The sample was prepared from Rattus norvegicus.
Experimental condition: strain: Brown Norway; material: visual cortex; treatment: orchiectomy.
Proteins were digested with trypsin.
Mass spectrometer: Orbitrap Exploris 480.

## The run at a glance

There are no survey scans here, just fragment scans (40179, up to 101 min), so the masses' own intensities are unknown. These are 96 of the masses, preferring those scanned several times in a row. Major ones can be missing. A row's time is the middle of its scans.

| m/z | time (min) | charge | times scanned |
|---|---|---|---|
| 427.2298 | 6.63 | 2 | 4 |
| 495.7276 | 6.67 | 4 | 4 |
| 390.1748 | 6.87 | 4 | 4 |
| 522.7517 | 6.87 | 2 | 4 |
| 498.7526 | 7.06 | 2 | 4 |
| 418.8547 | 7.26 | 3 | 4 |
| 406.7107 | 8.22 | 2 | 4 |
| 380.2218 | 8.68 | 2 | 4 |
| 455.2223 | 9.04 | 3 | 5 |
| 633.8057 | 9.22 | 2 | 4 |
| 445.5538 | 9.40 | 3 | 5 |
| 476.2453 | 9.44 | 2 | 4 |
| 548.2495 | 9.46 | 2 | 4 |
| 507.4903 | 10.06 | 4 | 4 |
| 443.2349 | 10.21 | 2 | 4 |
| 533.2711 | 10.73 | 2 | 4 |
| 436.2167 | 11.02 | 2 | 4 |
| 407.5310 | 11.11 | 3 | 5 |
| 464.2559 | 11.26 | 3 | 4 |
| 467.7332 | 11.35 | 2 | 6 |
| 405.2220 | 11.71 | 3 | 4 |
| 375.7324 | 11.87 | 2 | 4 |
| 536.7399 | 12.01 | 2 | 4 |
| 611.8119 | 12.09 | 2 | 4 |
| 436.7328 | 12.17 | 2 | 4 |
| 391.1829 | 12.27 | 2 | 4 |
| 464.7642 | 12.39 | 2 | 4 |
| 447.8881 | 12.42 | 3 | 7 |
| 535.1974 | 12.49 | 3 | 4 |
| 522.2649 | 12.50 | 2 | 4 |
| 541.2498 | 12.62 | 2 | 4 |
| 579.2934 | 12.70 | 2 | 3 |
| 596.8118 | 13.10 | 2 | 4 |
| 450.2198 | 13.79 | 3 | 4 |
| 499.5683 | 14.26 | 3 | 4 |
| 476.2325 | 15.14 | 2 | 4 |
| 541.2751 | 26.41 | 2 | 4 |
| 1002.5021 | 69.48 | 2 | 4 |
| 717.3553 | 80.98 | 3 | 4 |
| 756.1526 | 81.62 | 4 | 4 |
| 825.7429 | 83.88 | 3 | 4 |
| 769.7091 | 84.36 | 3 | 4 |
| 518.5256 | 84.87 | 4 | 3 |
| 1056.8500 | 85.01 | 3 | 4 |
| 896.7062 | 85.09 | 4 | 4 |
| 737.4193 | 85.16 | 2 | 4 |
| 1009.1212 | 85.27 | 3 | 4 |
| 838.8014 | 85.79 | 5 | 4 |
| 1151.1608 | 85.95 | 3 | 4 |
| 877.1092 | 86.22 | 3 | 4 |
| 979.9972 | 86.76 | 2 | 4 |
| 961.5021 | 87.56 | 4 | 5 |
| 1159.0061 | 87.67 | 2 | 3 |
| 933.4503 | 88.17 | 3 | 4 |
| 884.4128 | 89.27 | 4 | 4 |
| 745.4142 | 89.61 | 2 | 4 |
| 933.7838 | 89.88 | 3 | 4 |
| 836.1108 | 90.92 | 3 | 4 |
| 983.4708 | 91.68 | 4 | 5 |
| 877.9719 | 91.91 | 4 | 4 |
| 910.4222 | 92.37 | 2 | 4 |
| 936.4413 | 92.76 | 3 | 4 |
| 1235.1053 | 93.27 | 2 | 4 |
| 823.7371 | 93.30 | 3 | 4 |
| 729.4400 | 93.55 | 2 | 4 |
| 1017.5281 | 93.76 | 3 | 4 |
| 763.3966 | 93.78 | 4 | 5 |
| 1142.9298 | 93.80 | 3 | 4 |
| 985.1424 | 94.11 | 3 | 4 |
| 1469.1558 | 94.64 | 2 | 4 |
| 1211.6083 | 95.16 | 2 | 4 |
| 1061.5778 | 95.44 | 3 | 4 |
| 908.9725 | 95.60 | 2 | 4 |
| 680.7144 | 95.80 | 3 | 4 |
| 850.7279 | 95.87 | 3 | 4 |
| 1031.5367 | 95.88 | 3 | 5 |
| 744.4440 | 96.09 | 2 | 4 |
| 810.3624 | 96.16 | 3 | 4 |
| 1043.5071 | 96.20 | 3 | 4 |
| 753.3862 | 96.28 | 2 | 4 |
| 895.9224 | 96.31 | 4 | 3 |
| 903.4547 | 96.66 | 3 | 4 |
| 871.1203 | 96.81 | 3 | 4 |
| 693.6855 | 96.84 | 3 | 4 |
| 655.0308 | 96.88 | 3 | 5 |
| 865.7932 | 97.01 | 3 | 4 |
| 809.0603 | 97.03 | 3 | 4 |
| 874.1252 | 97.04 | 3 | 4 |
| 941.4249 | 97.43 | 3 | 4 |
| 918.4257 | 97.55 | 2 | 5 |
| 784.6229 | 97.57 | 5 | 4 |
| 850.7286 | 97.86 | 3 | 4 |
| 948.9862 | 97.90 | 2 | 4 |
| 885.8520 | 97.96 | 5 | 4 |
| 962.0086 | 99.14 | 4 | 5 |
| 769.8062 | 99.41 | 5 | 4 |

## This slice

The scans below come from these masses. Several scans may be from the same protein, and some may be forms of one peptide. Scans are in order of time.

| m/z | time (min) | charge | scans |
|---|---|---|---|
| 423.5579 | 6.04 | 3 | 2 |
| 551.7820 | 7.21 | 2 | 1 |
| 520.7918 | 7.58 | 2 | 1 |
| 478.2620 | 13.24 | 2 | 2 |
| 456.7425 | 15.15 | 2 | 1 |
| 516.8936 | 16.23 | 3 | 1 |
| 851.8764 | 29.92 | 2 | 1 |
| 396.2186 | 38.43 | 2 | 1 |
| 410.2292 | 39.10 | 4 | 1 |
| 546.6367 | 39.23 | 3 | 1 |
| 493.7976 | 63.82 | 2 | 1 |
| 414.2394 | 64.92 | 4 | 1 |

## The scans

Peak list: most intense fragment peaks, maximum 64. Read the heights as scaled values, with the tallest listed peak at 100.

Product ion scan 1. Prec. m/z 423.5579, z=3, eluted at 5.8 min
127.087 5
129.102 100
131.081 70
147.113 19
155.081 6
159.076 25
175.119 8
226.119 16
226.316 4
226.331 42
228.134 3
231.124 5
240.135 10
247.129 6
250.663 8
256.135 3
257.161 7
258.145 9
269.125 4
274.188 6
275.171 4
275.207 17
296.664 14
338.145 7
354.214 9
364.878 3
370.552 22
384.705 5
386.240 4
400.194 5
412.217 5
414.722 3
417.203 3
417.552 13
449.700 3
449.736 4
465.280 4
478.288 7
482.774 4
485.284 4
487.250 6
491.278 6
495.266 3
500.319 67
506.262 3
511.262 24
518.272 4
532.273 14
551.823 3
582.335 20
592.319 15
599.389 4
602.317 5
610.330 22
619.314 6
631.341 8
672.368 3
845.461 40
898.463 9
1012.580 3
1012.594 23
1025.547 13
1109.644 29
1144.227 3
Peptide matches:
#1 EKDKHVEEVR (very likely, 90%)
Protein: Stathmin (Stmn1, P13668)
Identified fragments:
127.087 5 ?
129.102 100 ?
131.081 70 ?
147.113 19 ?
155.081 6 ?
159.076 25 ?
175.119 8 y(1)+
226.119 16 ?
226.316 4 ?
226.331 42 ?
228.134 3 ?
231.124 5 ?
240.135 10 b(2)-H2O+
247.129 6 ?
250.663 8 ?
256.135 3 ?
257.161 7 y(2)-NH3+
258.145 9 b(2)+
269.125 4 ?
274.188 6 y(2)+
275.171 4 ?
275.207 17 ?
296.664 14 ?
338.145 7 ?
354.214 9 ?
364.878 3 ?
370.552 22 ?
384.705 5 y(6)++
386.240 4 ?
400.194 5 ?
412.217 5 ?
414.722 3 ?
417.203 3 ?
417.552 13 prec-H2O+++
449.700 3 ?
449.736 4 ?
465.280 4 ?
478.288 7 ?
482.774 4 ?
485.284 4 ?
487.250 6 ?
491.278 6 ?
495.266 3 ?
500.319 67 ?
506.262 3 y(8)++
511.262 24 ?
518.272 4 ?
532.273 14 y(4)+
551.823 3 ?
582.335 20 ?
592.319 15 ?
599.389 4 ?
602.317 5 ?
610.330 22 ?
619.314 6 ?
631.341 8 y(5)+
672.368 3 ?
845.461 40 ?
898.463 9 ?
1012.580 3 ?
1012.594 23 ?
1025.547 13 ?
1109.644 29 ?
1144.227 3 ?

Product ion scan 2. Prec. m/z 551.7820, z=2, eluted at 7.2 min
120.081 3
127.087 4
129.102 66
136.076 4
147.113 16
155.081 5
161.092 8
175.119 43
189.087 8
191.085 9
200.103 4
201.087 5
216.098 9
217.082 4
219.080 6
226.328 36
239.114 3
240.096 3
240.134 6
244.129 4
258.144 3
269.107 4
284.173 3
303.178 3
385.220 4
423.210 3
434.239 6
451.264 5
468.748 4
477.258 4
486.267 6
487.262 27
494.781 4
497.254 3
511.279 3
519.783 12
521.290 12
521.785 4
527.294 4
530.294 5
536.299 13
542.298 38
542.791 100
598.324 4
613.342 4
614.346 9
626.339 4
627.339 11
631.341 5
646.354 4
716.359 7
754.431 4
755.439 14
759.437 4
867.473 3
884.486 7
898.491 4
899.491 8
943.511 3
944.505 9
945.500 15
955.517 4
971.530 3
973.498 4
Peptide matches:
#1 M[+15.9949]AEEKLTHK (very likely, 90%)
Protein: Stathmin (Stmn1, P13668)
Identified fragments:
120.081 3 ?
127.087 4 ?
129.102 66 y(1)-H2O+
136.076 4 ?
147.113 16 y(1)+
155.081 5 b(2)-CH4SO+
161.092 8 ?
175.119 43 ?
189.087 8 ?
191.085 9 a(2)+
200.103 4 ?
201.087 5 ?
216.098 9 ?
217.082 4 ?
219.080 6 b(2)+
226.328 36 ?
239.114 3 ?
240.096 3 ?
240.134 6 ?
244.129 4 ?
258.144 3 ?
269.107 4 ?
284.173 3 y(2)+
303.178 3 ?
385.220 4 y(3)+
423.210 3 ?
434.239 6 ?
451.264 5 ?
468.748 4 ?
477.258 4 ?
486.267 6 ?
487.262 27 ?
494.781 4 ?
497.254 3 ?
511.279 3 ?
519.783 12 prec-CH4SO++
521.290 12 ?
521.785 4 ?
527.294 4 ?
530.294 5 ?
536.299 13 ?
542.298 38 ?
542.791 100 ?
598.324 4 ?
613.342 4 ?
614.346 9 ?
626.339 4 ?
627.339 11 ?
631.341 5 ?
646.354 4 ?
716.359 7 ?
754.431 4 ?
755.439 14 y(6)+
759.437 4 ?
867.473 3 ?
884.486 7 y(7)+
898.491 4 ?
899.491 8 ?
943.511 3 ?
944.505 9 ?
945.500 15 ?
955.517 4 y(8)+
971.530 3 ?
973.498 4 ?

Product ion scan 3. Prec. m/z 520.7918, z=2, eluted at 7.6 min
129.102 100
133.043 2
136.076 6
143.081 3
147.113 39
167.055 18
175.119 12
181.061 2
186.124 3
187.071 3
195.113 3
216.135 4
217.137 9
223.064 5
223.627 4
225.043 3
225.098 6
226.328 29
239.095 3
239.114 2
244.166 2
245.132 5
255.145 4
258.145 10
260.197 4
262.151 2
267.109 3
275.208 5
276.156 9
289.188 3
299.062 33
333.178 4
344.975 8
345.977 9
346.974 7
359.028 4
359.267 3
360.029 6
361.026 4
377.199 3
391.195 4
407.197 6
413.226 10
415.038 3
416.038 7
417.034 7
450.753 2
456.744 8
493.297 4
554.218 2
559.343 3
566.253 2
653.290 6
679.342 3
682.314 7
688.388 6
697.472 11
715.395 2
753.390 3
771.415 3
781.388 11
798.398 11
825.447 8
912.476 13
Peptide matches:
#1 KSHEAEVLK (near certain, 99%)
Protein: Stathmin (Stmn1, P13668)
Identified fragments:
129.102 100 y(1)-H2O+
133.043 2 ?
136.076 6 ?
143.081 3 ?
147.113 39 y(1)+
167.055 18 ?
175.119 12 ?
181.061 2 ?
186.124 3 ?
187.071 3 ?
195.113 3 ?
216.135 4 b(2)+
217.137 9 ?
223.064 5 ?
223.627 4 ?
225.043 3 ?
225.098 6 ?
226.328 29 ?
239.095 3 ?
239.114 2 ?
244.166 2 ?
245.132 5 ?
255.145 4 ?
258.145 10 ?
260.197 4 y(2)+
262.151 2 ?
267.109 3 ?
275.208 5 ?
276.156 9 ?
289.188 3 ?
299.062 33 ?
333.178 4 ?
344.975 8 ?
345.977 9 ?
346.974 7 ?
359.028 4 ?
359.267 3 y(3)+
360.029 6 ?
361.026 4 ?
377.199 3 ?
391.195 4 b(7)++
407.197 6 ?
413.226 10 y(7)++
415.038 3 ?
416.038 7 ?
417.034 7 ?
450.753 2 ?
456.744 8 y(8)++
493.297 4 ?
554.218 2 ?
559.343 3 y(5)+
566.253 2 ?
653.290 6 ?
679.342 3 ?
682.314 7 b(6)+
688.388 6 y(6)+
697.472 11 ?
715.395 2 ?
753.390 3 a(7)+
771.415 3 ?
781.388 11 b(7)+
798.398 11 ?
825.447 8 y(7)+
912.476 13 y(8)+

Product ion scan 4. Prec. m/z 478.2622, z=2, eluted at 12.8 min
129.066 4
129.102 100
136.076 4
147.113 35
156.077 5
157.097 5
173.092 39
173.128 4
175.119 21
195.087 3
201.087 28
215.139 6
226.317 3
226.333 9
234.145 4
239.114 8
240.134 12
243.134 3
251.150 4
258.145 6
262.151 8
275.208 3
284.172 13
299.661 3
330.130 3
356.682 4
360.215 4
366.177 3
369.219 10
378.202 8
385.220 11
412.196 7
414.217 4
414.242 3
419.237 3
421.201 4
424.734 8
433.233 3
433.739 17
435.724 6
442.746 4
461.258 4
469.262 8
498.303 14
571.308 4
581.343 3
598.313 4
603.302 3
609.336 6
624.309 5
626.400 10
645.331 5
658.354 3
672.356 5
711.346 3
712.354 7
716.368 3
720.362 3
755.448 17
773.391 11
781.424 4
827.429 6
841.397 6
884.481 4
Against scan 2, the neutral mass is about 147.04 Da lighter. Recurring here: that scan's y(1)+, y(2)+, y(3)+, y(6)+ and y(7)+.
Peptide matches:
#1 AEEKLTHK (near certain, 99%)
Protein: Stathmin (Stmn1, P13668)
Identified fragments:
129.066 4 ?
129.102 100 y(1)-H2O+
136.076 4 ?
147.113 35 y(1)+
156.077 5 ?
157.097 5 ?
173.092 39 a(2)+
173.128 4 ?
175.119 21 ?
195.087 3 ?
201.087 28 b(2)+
215.139 6 ?
226.317 3 ?
226.333 9 ?
234.145 4 ?
239.114 8 ?
240.134 12 ?
243.134 3 ?
251.150 4 ?
258.145 6 ?
262.151 8 ?
275.208 3 ?
284.172 13 y(2)+
299.661 3 ?
330.130 3 b(3)+
356.682 4 ?
360.215 4 ?
366.177 3 ?
369.219 10 y(6)-H2O++
378.202 8 ?
385.220 11 y(3)+
412.196 7 ?
414.217 4 ?
414.242 3 ?
419.237 3 ?
421.201 4 ?
424.734 8 ?
433.233 3 ?
433.739 17 y(7)-H2O++
435.724 6 ?
442.746 4 y(7)++
461.258 4 ?
469.262 8 prec-H2O++
498.303 14 y(4)+
571.308 4 b(5)+
581.343 3 ?
598.313 4 ?
603.302 3 ?
609.336 6 ?
624.309 5 ?
626.400 10 y(5)+
645.331 5 ?
658.354 3 ?
672.356 5 b(6)+
711.346 3 ?
712.354 7 ?
716.368 3 ?
720.362 3 ?
755.448 17 y(6)+
773.391 11 ?
781.424 4 ?
827.429 6 ?
841.397 6 ?
884.481 4 y(7)+

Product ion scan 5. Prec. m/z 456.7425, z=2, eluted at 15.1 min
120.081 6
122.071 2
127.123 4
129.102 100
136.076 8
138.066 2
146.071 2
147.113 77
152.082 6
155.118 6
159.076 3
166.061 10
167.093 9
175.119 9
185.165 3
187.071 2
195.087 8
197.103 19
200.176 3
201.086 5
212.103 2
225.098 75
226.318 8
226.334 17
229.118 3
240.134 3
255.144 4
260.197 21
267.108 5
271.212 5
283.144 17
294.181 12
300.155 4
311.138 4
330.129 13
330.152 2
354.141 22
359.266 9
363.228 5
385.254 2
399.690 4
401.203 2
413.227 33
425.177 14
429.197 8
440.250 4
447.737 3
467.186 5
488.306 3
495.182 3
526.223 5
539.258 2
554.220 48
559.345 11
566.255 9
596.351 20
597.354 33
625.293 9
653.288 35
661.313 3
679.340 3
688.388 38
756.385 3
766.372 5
Compared with scan 3, this peptide measures about 128.10 Da lighter. Recurring here: that scan's y(1)+, y(2)+, y(3)+, y(5)+, y(6)+ and y(7)++. Moved by the same mass: that scan's b(6)+ to 554.220 (b(5)+ here), b(7)+ to 653.288 (b(6)+ here).
Peptide matches:
#1 SHEAEVLK (near certain, 99%)
Protein: Stathmin (Stmn1, P13668)
Identified fragments:
120.081 6 ?
122.071 2 ?
127.123 4 ?
129.102 100 y(1)-H2O+
136.076 8 ?
138.066 2 ?
146.071 2 ?
147.113 77 y(1)+
152.082 6 ?
155.118 6 ?
159.076 3 ?
166.061 10 ?
167.093 9 ?
175.119 9 ?
185.165 3 ?
187.071 2 ?
195.087 8 ?
197.103 19 a(2)+
200.176 3 ?
201.086 5 int(EA)
212.103 2 ?
225.098 75 b(2)+
226.318 8 ?
226.334 17 ?
229.118 3 int(EV)
240.134 3 ?
255.144 4 ?
260.197 21 y(2)+
267.108 5 int(HE)
271.212 5 ?
283.144 17 ?
294.181 12 ?
300.155 4 int(AEV)
311.138 4 ?
330.129 13 int(EAE)
330.152 2 ?
354.141 22 b(3)+
359.266 9 y(3)+
363.228 5 ?
385.254 2 ?
399.690 4 ?
401.203 2 ?
413.227 33 y(7)++
425.177 14 b(4)+
429.197 8 int(EAEV)
440.250 4 ?
447.737 3 prec-H2O++
467.186 5 int(HEAE)
488.306 3 y(4)+
495.182 3 ?
526.223 5 a(5)+
539.258 2 ?
554.220 48 b(5)+
559.345 11 y(5)+
566.255 9 ?
596.351 20 ?
597.354 33 ?
625.293 9 a(6)+
653.288 35 b(6)+
661.313 3 ?
679.340 3 ?
688.388 38 y(6)+
756.385 3 ?
766.372 5 b(7)+

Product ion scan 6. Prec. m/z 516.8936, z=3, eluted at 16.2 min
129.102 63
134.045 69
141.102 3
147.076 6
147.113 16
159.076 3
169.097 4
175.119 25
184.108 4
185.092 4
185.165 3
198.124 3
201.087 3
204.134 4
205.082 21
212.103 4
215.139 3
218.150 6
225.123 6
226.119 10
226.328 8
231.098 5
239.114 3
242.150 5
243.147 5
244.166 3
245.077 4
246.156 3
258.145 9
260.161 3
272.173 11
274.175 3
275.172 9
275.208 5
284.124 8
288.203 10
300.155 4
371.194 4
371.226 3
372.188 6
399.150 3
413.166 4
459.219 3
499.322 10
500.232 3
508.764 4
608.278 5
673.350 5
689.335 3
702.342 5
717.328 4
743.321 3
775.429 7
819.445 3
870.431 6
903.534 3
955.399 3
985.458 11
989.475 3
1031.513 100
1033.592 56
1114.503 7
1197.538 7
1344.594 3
Peptide matches:
#1 NKESKDPADETEAD (near certain, 98%)
Protein: Stathmin (Stmn1, P13668)
Identified fragments:
129.102 63 ?
134.045 69 y(1)+
141.102 3 ?
147.076 6 ?
147.113 16 ?
159.076 3 ?
169.097 4 ?
175.119 25 ?
184.108 4 ?
185.092 4 ?
185.165 3 ?
198.124 3 ?
201.087 3 ?
204.134 4 ?
205.082 21 y(2)+
212.103 4 ?
215.139 3 ?
218.150 6 ?
225.123 6 ?
226.119 10 b(2)-NH3+
226.328 8 ?
231.098 5 ?
239.114 3 ?
242.150 5 ?
243.147 5 b(2)+
244.166 3 ?
245.077 4 ?
246.156 3 ?
258.145 9 ?
260.161 3 ?
272.173 11 ?
274.175 3 ?
275.172 9 ?
275.208 5 ?
284.124 8 int(DPA)
288.203 10 ?
300.155 4 ?
371.194 4 ?
371.226 3 ?
372.188 6 b(3)+
399.150 3 int(DPAD)
413.166 4 int(PADE)
459.219 3 b(4)+
499.322 10 ?
500.232 3 ?
508.764 4 ?
608.278 5 b(11)++
673.350 5 ?
689.335 3 ?
702.342 5 b(6)+
717.328 4 ?
743.321 3 ?
775.429 7 ?
819.445 3 ?
870.431 6 b(8)+
903.534 3 ?
955.399 3 ?
985.458 11 b(9)+
989.475 3 ?
1031.513 100 ?
1033.592 56 ?
1114.503 7 b(10)+
1197.538 7 b(11)-H2O+
1344.594 3 b(12)+

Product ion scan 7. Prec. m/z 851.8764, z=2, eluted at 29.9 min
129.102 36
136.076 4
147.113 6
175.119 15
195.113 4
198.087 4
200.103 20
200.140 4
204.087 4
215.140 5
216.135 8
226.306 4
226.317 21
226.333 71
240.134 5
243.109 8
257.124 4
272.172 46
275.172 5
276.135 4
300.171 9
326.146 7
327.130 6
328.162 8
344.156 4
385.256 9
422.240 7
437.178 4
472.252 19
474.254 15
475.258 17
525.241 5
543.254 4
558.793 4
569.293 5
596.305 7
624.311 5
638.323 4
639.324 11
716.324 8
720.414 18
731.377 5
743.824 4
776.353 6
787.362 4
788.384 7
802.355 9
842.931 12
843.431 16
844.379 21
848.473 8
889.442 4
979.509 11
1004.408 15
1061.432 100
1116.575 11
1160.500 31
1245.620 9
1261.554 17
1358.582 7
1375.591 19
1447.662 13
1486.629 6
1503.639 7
Peptide matches:
#1 AQQNTVGC[+57.0215]GAEDAEPR (near certain, 99%)
Protein: protein-ribulosamine 3-kinase (Fn3k, D3ZZU8)
Identified fragments:
129.102 36 ?
136.076 4 ?
147.113 6 ?
175.119 15 y(1)+
195.113 4 ?
198.087 4 ?
200.103 20 b(2)+
200.140 4 ?
204.087 4 ?
215.140 5 ?
216.135 8 ?
226.306 4 ?
226.317 21 ?
226.333 71 ?
240.134 5 ?
243.109 8 int(QN)
257.124 4 int(QQ)
272.172 46 y(2)+
275.172 5 ?
276.135 4 ?
300.171 9 ?
326.146 7 int(QNT-H2O)
327.130 6 ?
328.162 8 b(3)+
344.156 4 int(QNT)
385.256 9 ?
422.240 7 ?
437.178 4 ?
472.252 19 y(4)+
474.254 15 ?
475.258 17 ?
525.241 5 b(5)-H2O+
543.254 4 b(5)+
558.793 4 ?
569.293 5 ?
596.305 7 ?
624.311 5 b(6)-H2O+
638.323 4 ?
639.324 11 ?
716.324 8 y(6)+
720.414 18 ?
731.377 5 ?
743.824 4 ?
776.353 6 ?
787.362 4 y(7)+
788.384 7 ?
802.355 9 ?
842.931 12 ?
843.431 16 ?
844.379 21 y(8)+
848.473 8 ?
889.442 4 ?
979.509 11 ?
1004.408 15 y(9)+
1061.432 100 y(10)+
1116.575 11 ?
1160.500 31 y(11)+
1245.620 9 ?
1261.554 17 y(12)+
1358.582 7 ?
1375.591 19 y(13)+
1447.662 13 ?
1486.629 6 y(14)-NH3+
1503.639 7 y(14)+

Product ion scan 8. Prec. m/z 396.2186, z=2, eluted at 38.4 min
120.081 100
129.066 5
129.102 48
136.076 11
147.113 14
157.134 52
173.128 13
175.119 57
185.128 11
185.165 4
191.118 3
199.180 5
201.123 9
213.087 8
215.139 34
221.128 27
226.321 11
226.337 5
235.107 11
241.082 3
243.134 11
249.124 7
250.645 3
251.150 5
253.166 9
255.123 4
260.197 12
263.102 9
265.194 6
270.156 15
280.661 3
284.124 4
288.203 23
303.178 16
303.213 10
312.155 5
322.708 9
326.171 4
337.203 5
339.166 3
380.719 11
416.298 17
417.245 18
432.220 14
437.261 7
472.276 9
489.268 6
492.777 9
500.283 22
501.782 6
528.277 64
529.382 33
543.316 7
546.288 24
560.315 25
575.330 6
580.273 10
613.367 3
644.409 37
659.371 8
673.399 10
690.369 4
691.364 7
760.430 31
Peptide matches:
#1 TFAPDLK (very likely, 95%)
Protein: Serpin family F member 2 (Serpinf2, A0A8I6AQI7)
Identified fragments:
120.081 100 imm(F)
129.066 5 ?
129.102 48 y(1)-H2O+
136.076 11 ?
147.113 14 y(1)+
157.134 52 ?
173.128 13 ?
175.119 57 ?
185.128 11 ?
185.165 4 ?
191.118 3 ?
199.180 5 ?
201.123 9 ?
213.087 8 ?
215.139 34 ?
221.128 27 a(2)+
226.321 11 ?
226.337 5 ?
235.107 11 ?
241.082 3 ?
243.134 11 ?
249.124 7 b(2)+
250.645 3 ?
251.150 5 ?
253.166 9 ?
255.123 4 ?
260.197 12 y(2)+
263.102 9 ?
265.194 6 ?
270.156 15 ?
280.661 3 ?
284.124 4 ?
288.203 23 ?
303.178 16 ?
303.213 10 ?
312.155 5 ?
322.708 9 ?
326.171 4 ?
337.203 5 ?
339.166 3 ?
380.719 11 ?
416.298 17 ?
417.245 18 ?
432.220 14 ?
437.261 7 ?
472.276 9 y(4)+
489.268 6 ?
492.777 9 ?
500.283 22 ?
501.782 6 ?
528.277 64 ?
529.382 33 ?
543.316 7 y(5)+
546.288 24 ?
560.315 25 ?
575.330 6 ?
580.273 10 ?
613.367 3 ?
644.409 37 ?
659.371 8 ?
673.399 10 ?
690.369 4 ?
691.364 7 ?
760.430 31 ?
Apparently also in the isolation window: AIELSLKEQR [z=3] - 175.119 y(1)+ | 185.128 b(2)+ | 303.178 y(2)+ | 432.220 y(3)+ | 560.315 y(4)+ | 673.399 y(5)+ | 760.430 y(6)+

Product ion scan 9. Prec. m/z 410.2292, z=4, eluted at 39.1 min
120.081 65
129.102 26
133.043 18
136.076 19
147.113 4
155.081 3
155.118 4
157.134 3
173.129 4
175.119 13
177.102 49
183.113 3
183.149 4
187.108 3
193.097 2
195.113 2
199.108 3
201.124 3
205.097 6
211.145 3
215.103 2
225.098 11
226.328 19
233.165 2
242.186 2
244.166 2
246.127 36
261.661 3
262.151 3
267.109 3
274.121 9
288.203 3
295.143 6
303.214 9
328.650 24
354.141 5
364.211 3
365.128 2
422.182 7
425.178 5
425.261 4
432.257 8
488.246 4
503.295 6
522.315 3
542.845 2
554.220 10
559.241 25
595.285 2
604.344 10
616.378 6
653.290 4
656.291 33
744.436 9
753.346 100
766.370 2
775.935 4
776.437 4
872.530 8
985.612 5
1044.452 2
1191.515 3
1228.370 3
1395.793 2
Compared with scan 5, this peptide measures about 725.42 Da heavier. Shared peaks include scan 5's b(2)+, b(3)+, b(4)+, b(5)+, b(6)+ and b(7)+. Moved by the same mass, divided by the ion's charge: scan 5's y(1)+ to 872.530 (y(7)+ here), y(2)+ to 985.612 (y(8)+ here), y(7)++ to 775.935 (y(13)++ here).
Peptide matches:
#1 SHEAEVLKQLAEKR (near certain, 99%)
Protein: Stathmin (Stmn1, P13668)
Identified fragments:
120.081 65 ?
129.102 26 ?
133.043 18 ?
136.076 19 ?
147.113 4 ?
155.081 3 ?
155.118 4 ?
157.134 3 ?
173.129 4 ?
175.119 13 y(1)+
177.102 49 ?
183.113 3 ?
183.149 4 ?
187.108 3 ?
193.097 2 ?
195.113 2 ?
199.108 3 ?
201.124 3 ?
205.097 6 ?
211.145 3 ?
215.103 2 ?
225.098 11 b(2)+
226.328 19 ?
233.165 2 ?
242.186 2 ?
244.166 2 ?
246.127 36 ?
261.661 3 ?
262.151 3 ?
267.109 3 ?
274.121 9 ?
288.203 3 ?
295.143 6 ?
303.214 9 y(2)+
328.650 24 ?
354.141 5 b(3)+
364.211 3 y(6)-NH3++
365.128 2 ?
422.182 7 ?
425.178 5 b(4)+
425.261 4 ?
432.257 8 y(3)+
488.246 4 ?
503.295 6 y(4)+
522.315 3 ?
542.845 2 y(9)++
554.220 10 b(5)+
559.241 25 ?
595.285 2 ?
604.344 10 ?
616.378 6 y(5)+
653.290 4 b(6)+
656.291 33 ?
744.436 9 y(6)+
753.346 100 ?
766.370 2 b(7)+
775.935 4 y(13)++
776.437 4 y(13)++ iso1
872.530 8 y(7)+
985.612 5 y(8)+
1044.452 2 ?
1191.515 3 ?
1228.370 3 ?
1395.793 2 y(12)-H2O+
Apparently also in the isolation window: GFC[+57.0215]LPPHC[+57.0215]SR [z=3] - 205.097 b(2)+ | 262.151 y(2)+ | 365.128 b(3)+ | 422.182 y(3)+ | 559.241 y(4)+ | 656.291 y(5)+ | 753.346 y(6)+

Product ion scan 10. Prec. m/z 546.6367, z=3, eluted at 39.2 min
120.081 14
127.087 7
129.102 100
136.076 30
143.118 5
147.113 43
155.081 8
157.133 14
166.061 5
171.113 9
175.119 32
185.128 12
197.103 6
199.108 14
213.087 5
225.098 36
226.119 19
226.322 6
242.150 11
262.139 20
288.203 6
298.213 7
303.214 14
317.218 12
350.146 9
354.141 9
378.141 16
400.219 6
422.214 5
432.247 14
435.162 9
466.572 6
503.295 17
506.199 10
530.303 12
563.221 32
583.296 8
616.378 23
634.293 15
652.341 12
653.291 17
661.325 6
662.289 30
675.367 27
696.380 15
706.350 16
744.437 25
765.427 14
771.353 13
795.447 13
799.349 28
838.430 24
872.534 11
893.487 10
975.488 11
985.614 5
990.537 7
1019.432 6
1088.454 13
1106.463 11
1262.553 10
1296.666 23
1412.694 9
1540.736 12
Same neutral mass as scan 9, at another charge and at about the same time. The peaks in common include that scan's b(6)+, y(1)+, y(2)+, y(4)+, y(5)+, y(6)+, y(7)+ and y(8)+.
Peptide matches:
#1 SHEAEVLKQLAEKR (near certain, 99%)
Protein: Stathmin (Stmn1, P13668)
Identified fragments:
120.081 14 ?
127.087 7 ?
129.102 100 ?
136.076 30 ?
143.118 5 ?
147.113 43 ?
155.081 8 ?
157.133 14 ?
166.061 5 ?
171.113 9 ?
175.119 32 y(1)+
185.128 12 ?
197.103 6 a(2)+
199.108 14 ?
213.087 5 ?
225.098 36 b(2)+
226.119 19 ?
226.322 6 ?
242.150 11 ?
262.139 20 ?
288.203 6 ?
298.213 7 ?
303.214 14 y(2)+
317.218 12 ?
350.146 9 ?
354.141 9 b(3)+
378.141 16 ?
400.219 6 ?
422.214 5 ?
432.247 14 ?
435.162 9 ?
466.572 6 ?
503.295 17 y(4)+
506.199 10 ?
530.303 12 ?
563.221 32 ?
583.296 8 ?
616.378 23 y(5)+
634.293 15 ?
652.341 12 ?
653.291 17 b(6)+
661.325 6 ?
662.289 30 ?
675.367 27 ?
696.380 15 ?
706.350 16 ?
744.437 25 y(6)+
765.427 14 ?
771.353 13 ?
795.447 13 ?
799.349 28 ?
838.430 24 ?
872.534 11 y(7)+
893.487 10 ?
975.488 11 ?
985.614 5 y(8)+
990.537 7 ?
1019.432 6 ?
1088.454 13 ?
1106.463 11 ?
1262.553 10 ?
1296.666 23 ?
1412.694 9 ?
1540.736 12 ?

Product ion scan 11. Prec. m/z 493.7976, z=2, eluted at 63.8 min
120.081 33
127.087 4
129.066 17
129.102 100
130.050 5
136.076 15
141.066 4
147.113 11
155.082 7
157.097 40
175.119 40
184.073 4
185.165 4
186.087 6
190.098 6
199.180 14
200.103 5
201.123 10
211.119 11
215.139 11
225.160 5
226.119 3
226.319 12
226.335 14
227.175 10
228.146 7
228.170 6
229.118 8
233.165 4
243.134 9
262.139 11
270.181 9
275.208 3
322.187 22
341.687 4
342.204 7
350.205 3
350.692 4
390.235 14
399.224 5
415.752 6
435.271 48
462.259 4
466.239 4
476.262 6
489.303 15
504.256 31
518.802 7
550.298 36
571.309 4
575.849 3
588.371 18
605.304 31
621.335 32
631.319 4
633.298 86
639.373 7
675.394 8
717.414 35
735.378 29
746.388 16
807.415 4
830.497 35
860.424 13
Peptide matches:
#1 GVLDLVKDK (toss-up, 60%)
#2 GVDLLVKDK (long shot, 15%)
Identified fragments (top candidate):
120.081 33 ?
127.087 4 ?
129.066 17 ?
129.102 100 a(2)+
130.050 5 ?
136.076 15 ?
141.066 4 ?
147.113 11 y(1)+
155.082 7 ?
157.097 40 b(2)+
175.119 40 ?
184.073 4 ?
185.165 4 ?
186.087 6 ?
190.098 6 ?
199.180 14 ?
200.103 5 ?
201.123 10 ?
211.119 11 ?
215.139 11 ?
225.160 5 ?
226.119 3 ?
226.319 12 ?
226.335 14 ?
227.175 10 ?
228.146 7 ?
228.170 6 ?
229.118 8 ?
233.165 4 ?
243.134 9 ?
262.139 11 y(2)+
270.181 9 b(3)+
275.208 3 ?
322.187 22 ?
341.687 4 ?
342.204 7 int(LDL)
350.205 3 y(6)-H2O++
350.692 4 ?
390.235 14 y(3)+
399.224 5 ?
415.752 6 y(7)++
435.271 48 ?
462.259 4 ?
466.239 4 ?
476.262 6 ?
489.303 15 y(4)+
504.256 31 ?
518.802 7 ?
550.298 36 ?
571.309 4 ?
575.849 3 ?
588.371 18 ?
605.304 31 ?
621.335 32 ?
631.319 4 ?
633.298 86 ?
639.373 7 ?
675.394 8 ?
717.414 35 y(6)+
735.378 29 ?
746.388 16 ?
807.415 4 ?
830.497 35 y(7)+
860.424 13 ?
Apparently also in the isolation window: ARFEELNADLFR [z=3] - 175.119 y(1)+ | 228.146 b(2)+ | 322.187 y(2)+ | 435.271 y(3)+ | 504.256 b(4)+ | 550.298 y(4)+ | 621.335 y(5)+ | 633.298 b(5)+ | 735.378 y(6)+ | 860.424 b(7)+

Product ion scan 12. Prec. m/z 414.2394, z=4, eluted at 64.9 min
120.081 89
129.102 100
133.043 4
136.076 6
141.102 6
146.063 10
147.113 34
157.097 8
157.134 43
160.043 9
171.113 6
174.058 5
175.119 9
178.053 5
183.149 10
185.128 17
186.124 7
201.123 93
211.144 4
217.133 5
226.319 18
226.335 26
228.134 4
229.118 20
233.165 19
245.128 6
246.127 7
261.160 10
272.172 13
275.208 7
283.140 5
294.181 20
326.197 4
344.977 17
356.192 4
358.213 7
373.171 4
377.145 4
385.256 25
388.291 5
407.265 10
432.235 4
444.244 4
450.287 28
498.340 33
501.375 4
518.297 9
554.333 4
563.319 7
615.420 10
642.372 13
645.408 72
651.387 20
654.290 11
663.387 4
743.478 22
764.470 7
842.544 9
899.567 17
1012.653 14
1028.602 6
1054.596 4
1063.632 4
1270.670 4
Peptide matches:
#1 VKDTFNGKLPFLFK (near certain, 99%)
Protein: Mannose-6-phosphate isomerase (Mpi, Q68FX1)
Identified fragments:
120.081 89 imm(F)
129.102 100 y(1)-H2O+
133.043 4 ?
136.076 6 ?
141.102 6 ?
146.063 10 ?
147.113 34 y(1)+
157.097 8 ?
157.134 43 ?
160.043 9 ?
171.113 6 ?
174.058 5 ?
175.119 9 ?
178.053 5 ?
183.149 10 ?
185.128 17 ?
186.124 7 ?
201.123 93 ?
211.144 4 b(2)-NH3+
217.133 5 ?
226.319 18 ?
226.335 26 ?
228.134 4 ?
229.118 20 ?
233.165 19 ?
245.128 6 ?
246.127 7 ?
261.160 10 ?
272.172 13 ?
275.208 7 ?
283.140 5 ?
294.181 20 y(2)+
326.197 4 y(5)++
344.977 17 ?
356.192 4 ?
358.213 7 ?
373.171 4 ?
377.145 4 ?
385.256 25 ?
388.291 5 ?
407.265 10 y(3)+
432.235 4 ?
444.244 4 b(4)+
450.287 28 ?
498.340 33 ?
501.375 4 ?
518.297 9 ?
554.333 4 y(4)+
563.319 7 ?
615.420 10 ?
642.372 13 ?
645.408 72 ?
651.387 20 y(5)+
654.290 11 ?
663.387 4 ?
743.478 22 ?
764.470 7 y(6)+
842.544 9 ?
899.567 17 ?
1012.653 14 ?
1028.602 6 ?
1054.596 4 ?
1063.632 4 y(9)+
1270.670 4 ?
Apparently also in the isolation window: DLIGVQNLLKK [z=3] - 229.118 b(2)+ | 275.208 y(2)+ | 388.291 y(3)+ | 501.375 y(4)+ | 615.420 y(5)+ | 743.478 y(6)+ | 842.544 y(7)+ | 899.567 y(8)+ | 1012.653 y(9)+

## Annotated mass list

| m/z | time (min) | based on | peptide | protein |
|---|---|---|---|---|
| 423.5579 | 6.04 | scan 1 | EKDKHVEEVR | Stmn1 |
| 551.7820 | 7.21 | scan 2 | M[+15.9949]AEEKLTHK | Stmn1 |
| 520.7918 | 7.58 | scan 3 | KSHEAEVLK | Stmn1 |
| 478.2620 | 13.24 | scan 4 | AEEKLTHK | Stmn1 |
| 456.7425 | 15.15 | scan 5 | SHEAEVLK | Stmn1 |
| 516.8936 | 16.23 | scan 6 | NKESKDPADETEAD | Stmn1 |
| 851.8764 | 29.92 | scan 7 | AQQNTVGC[+57.0215]GAEDAEPR | Fn3k |
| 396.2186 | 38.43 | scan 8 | TFAPDLK | Serpinf2 |
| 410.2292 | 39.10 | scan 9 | SHEAEVLKQLAEKR | Stmn1 |
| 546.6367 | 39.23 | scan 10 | SHEAEVLKQLAEKR | Stmn1 |
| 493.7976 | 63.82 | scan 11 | GVLDLVKDK (uncertain) | - |
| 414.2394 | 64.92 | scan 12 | VKDTFNGKLPFLFK | Mpi |

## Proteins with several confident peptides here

- Scans 1, 2, 3, 4, 5, 6, 9 and 10: 7 peptides of Stathmin (Stmn1, P13668). These scans cover residues 62-76, 96-104, 125-134 and 136-149 of its 149 residues.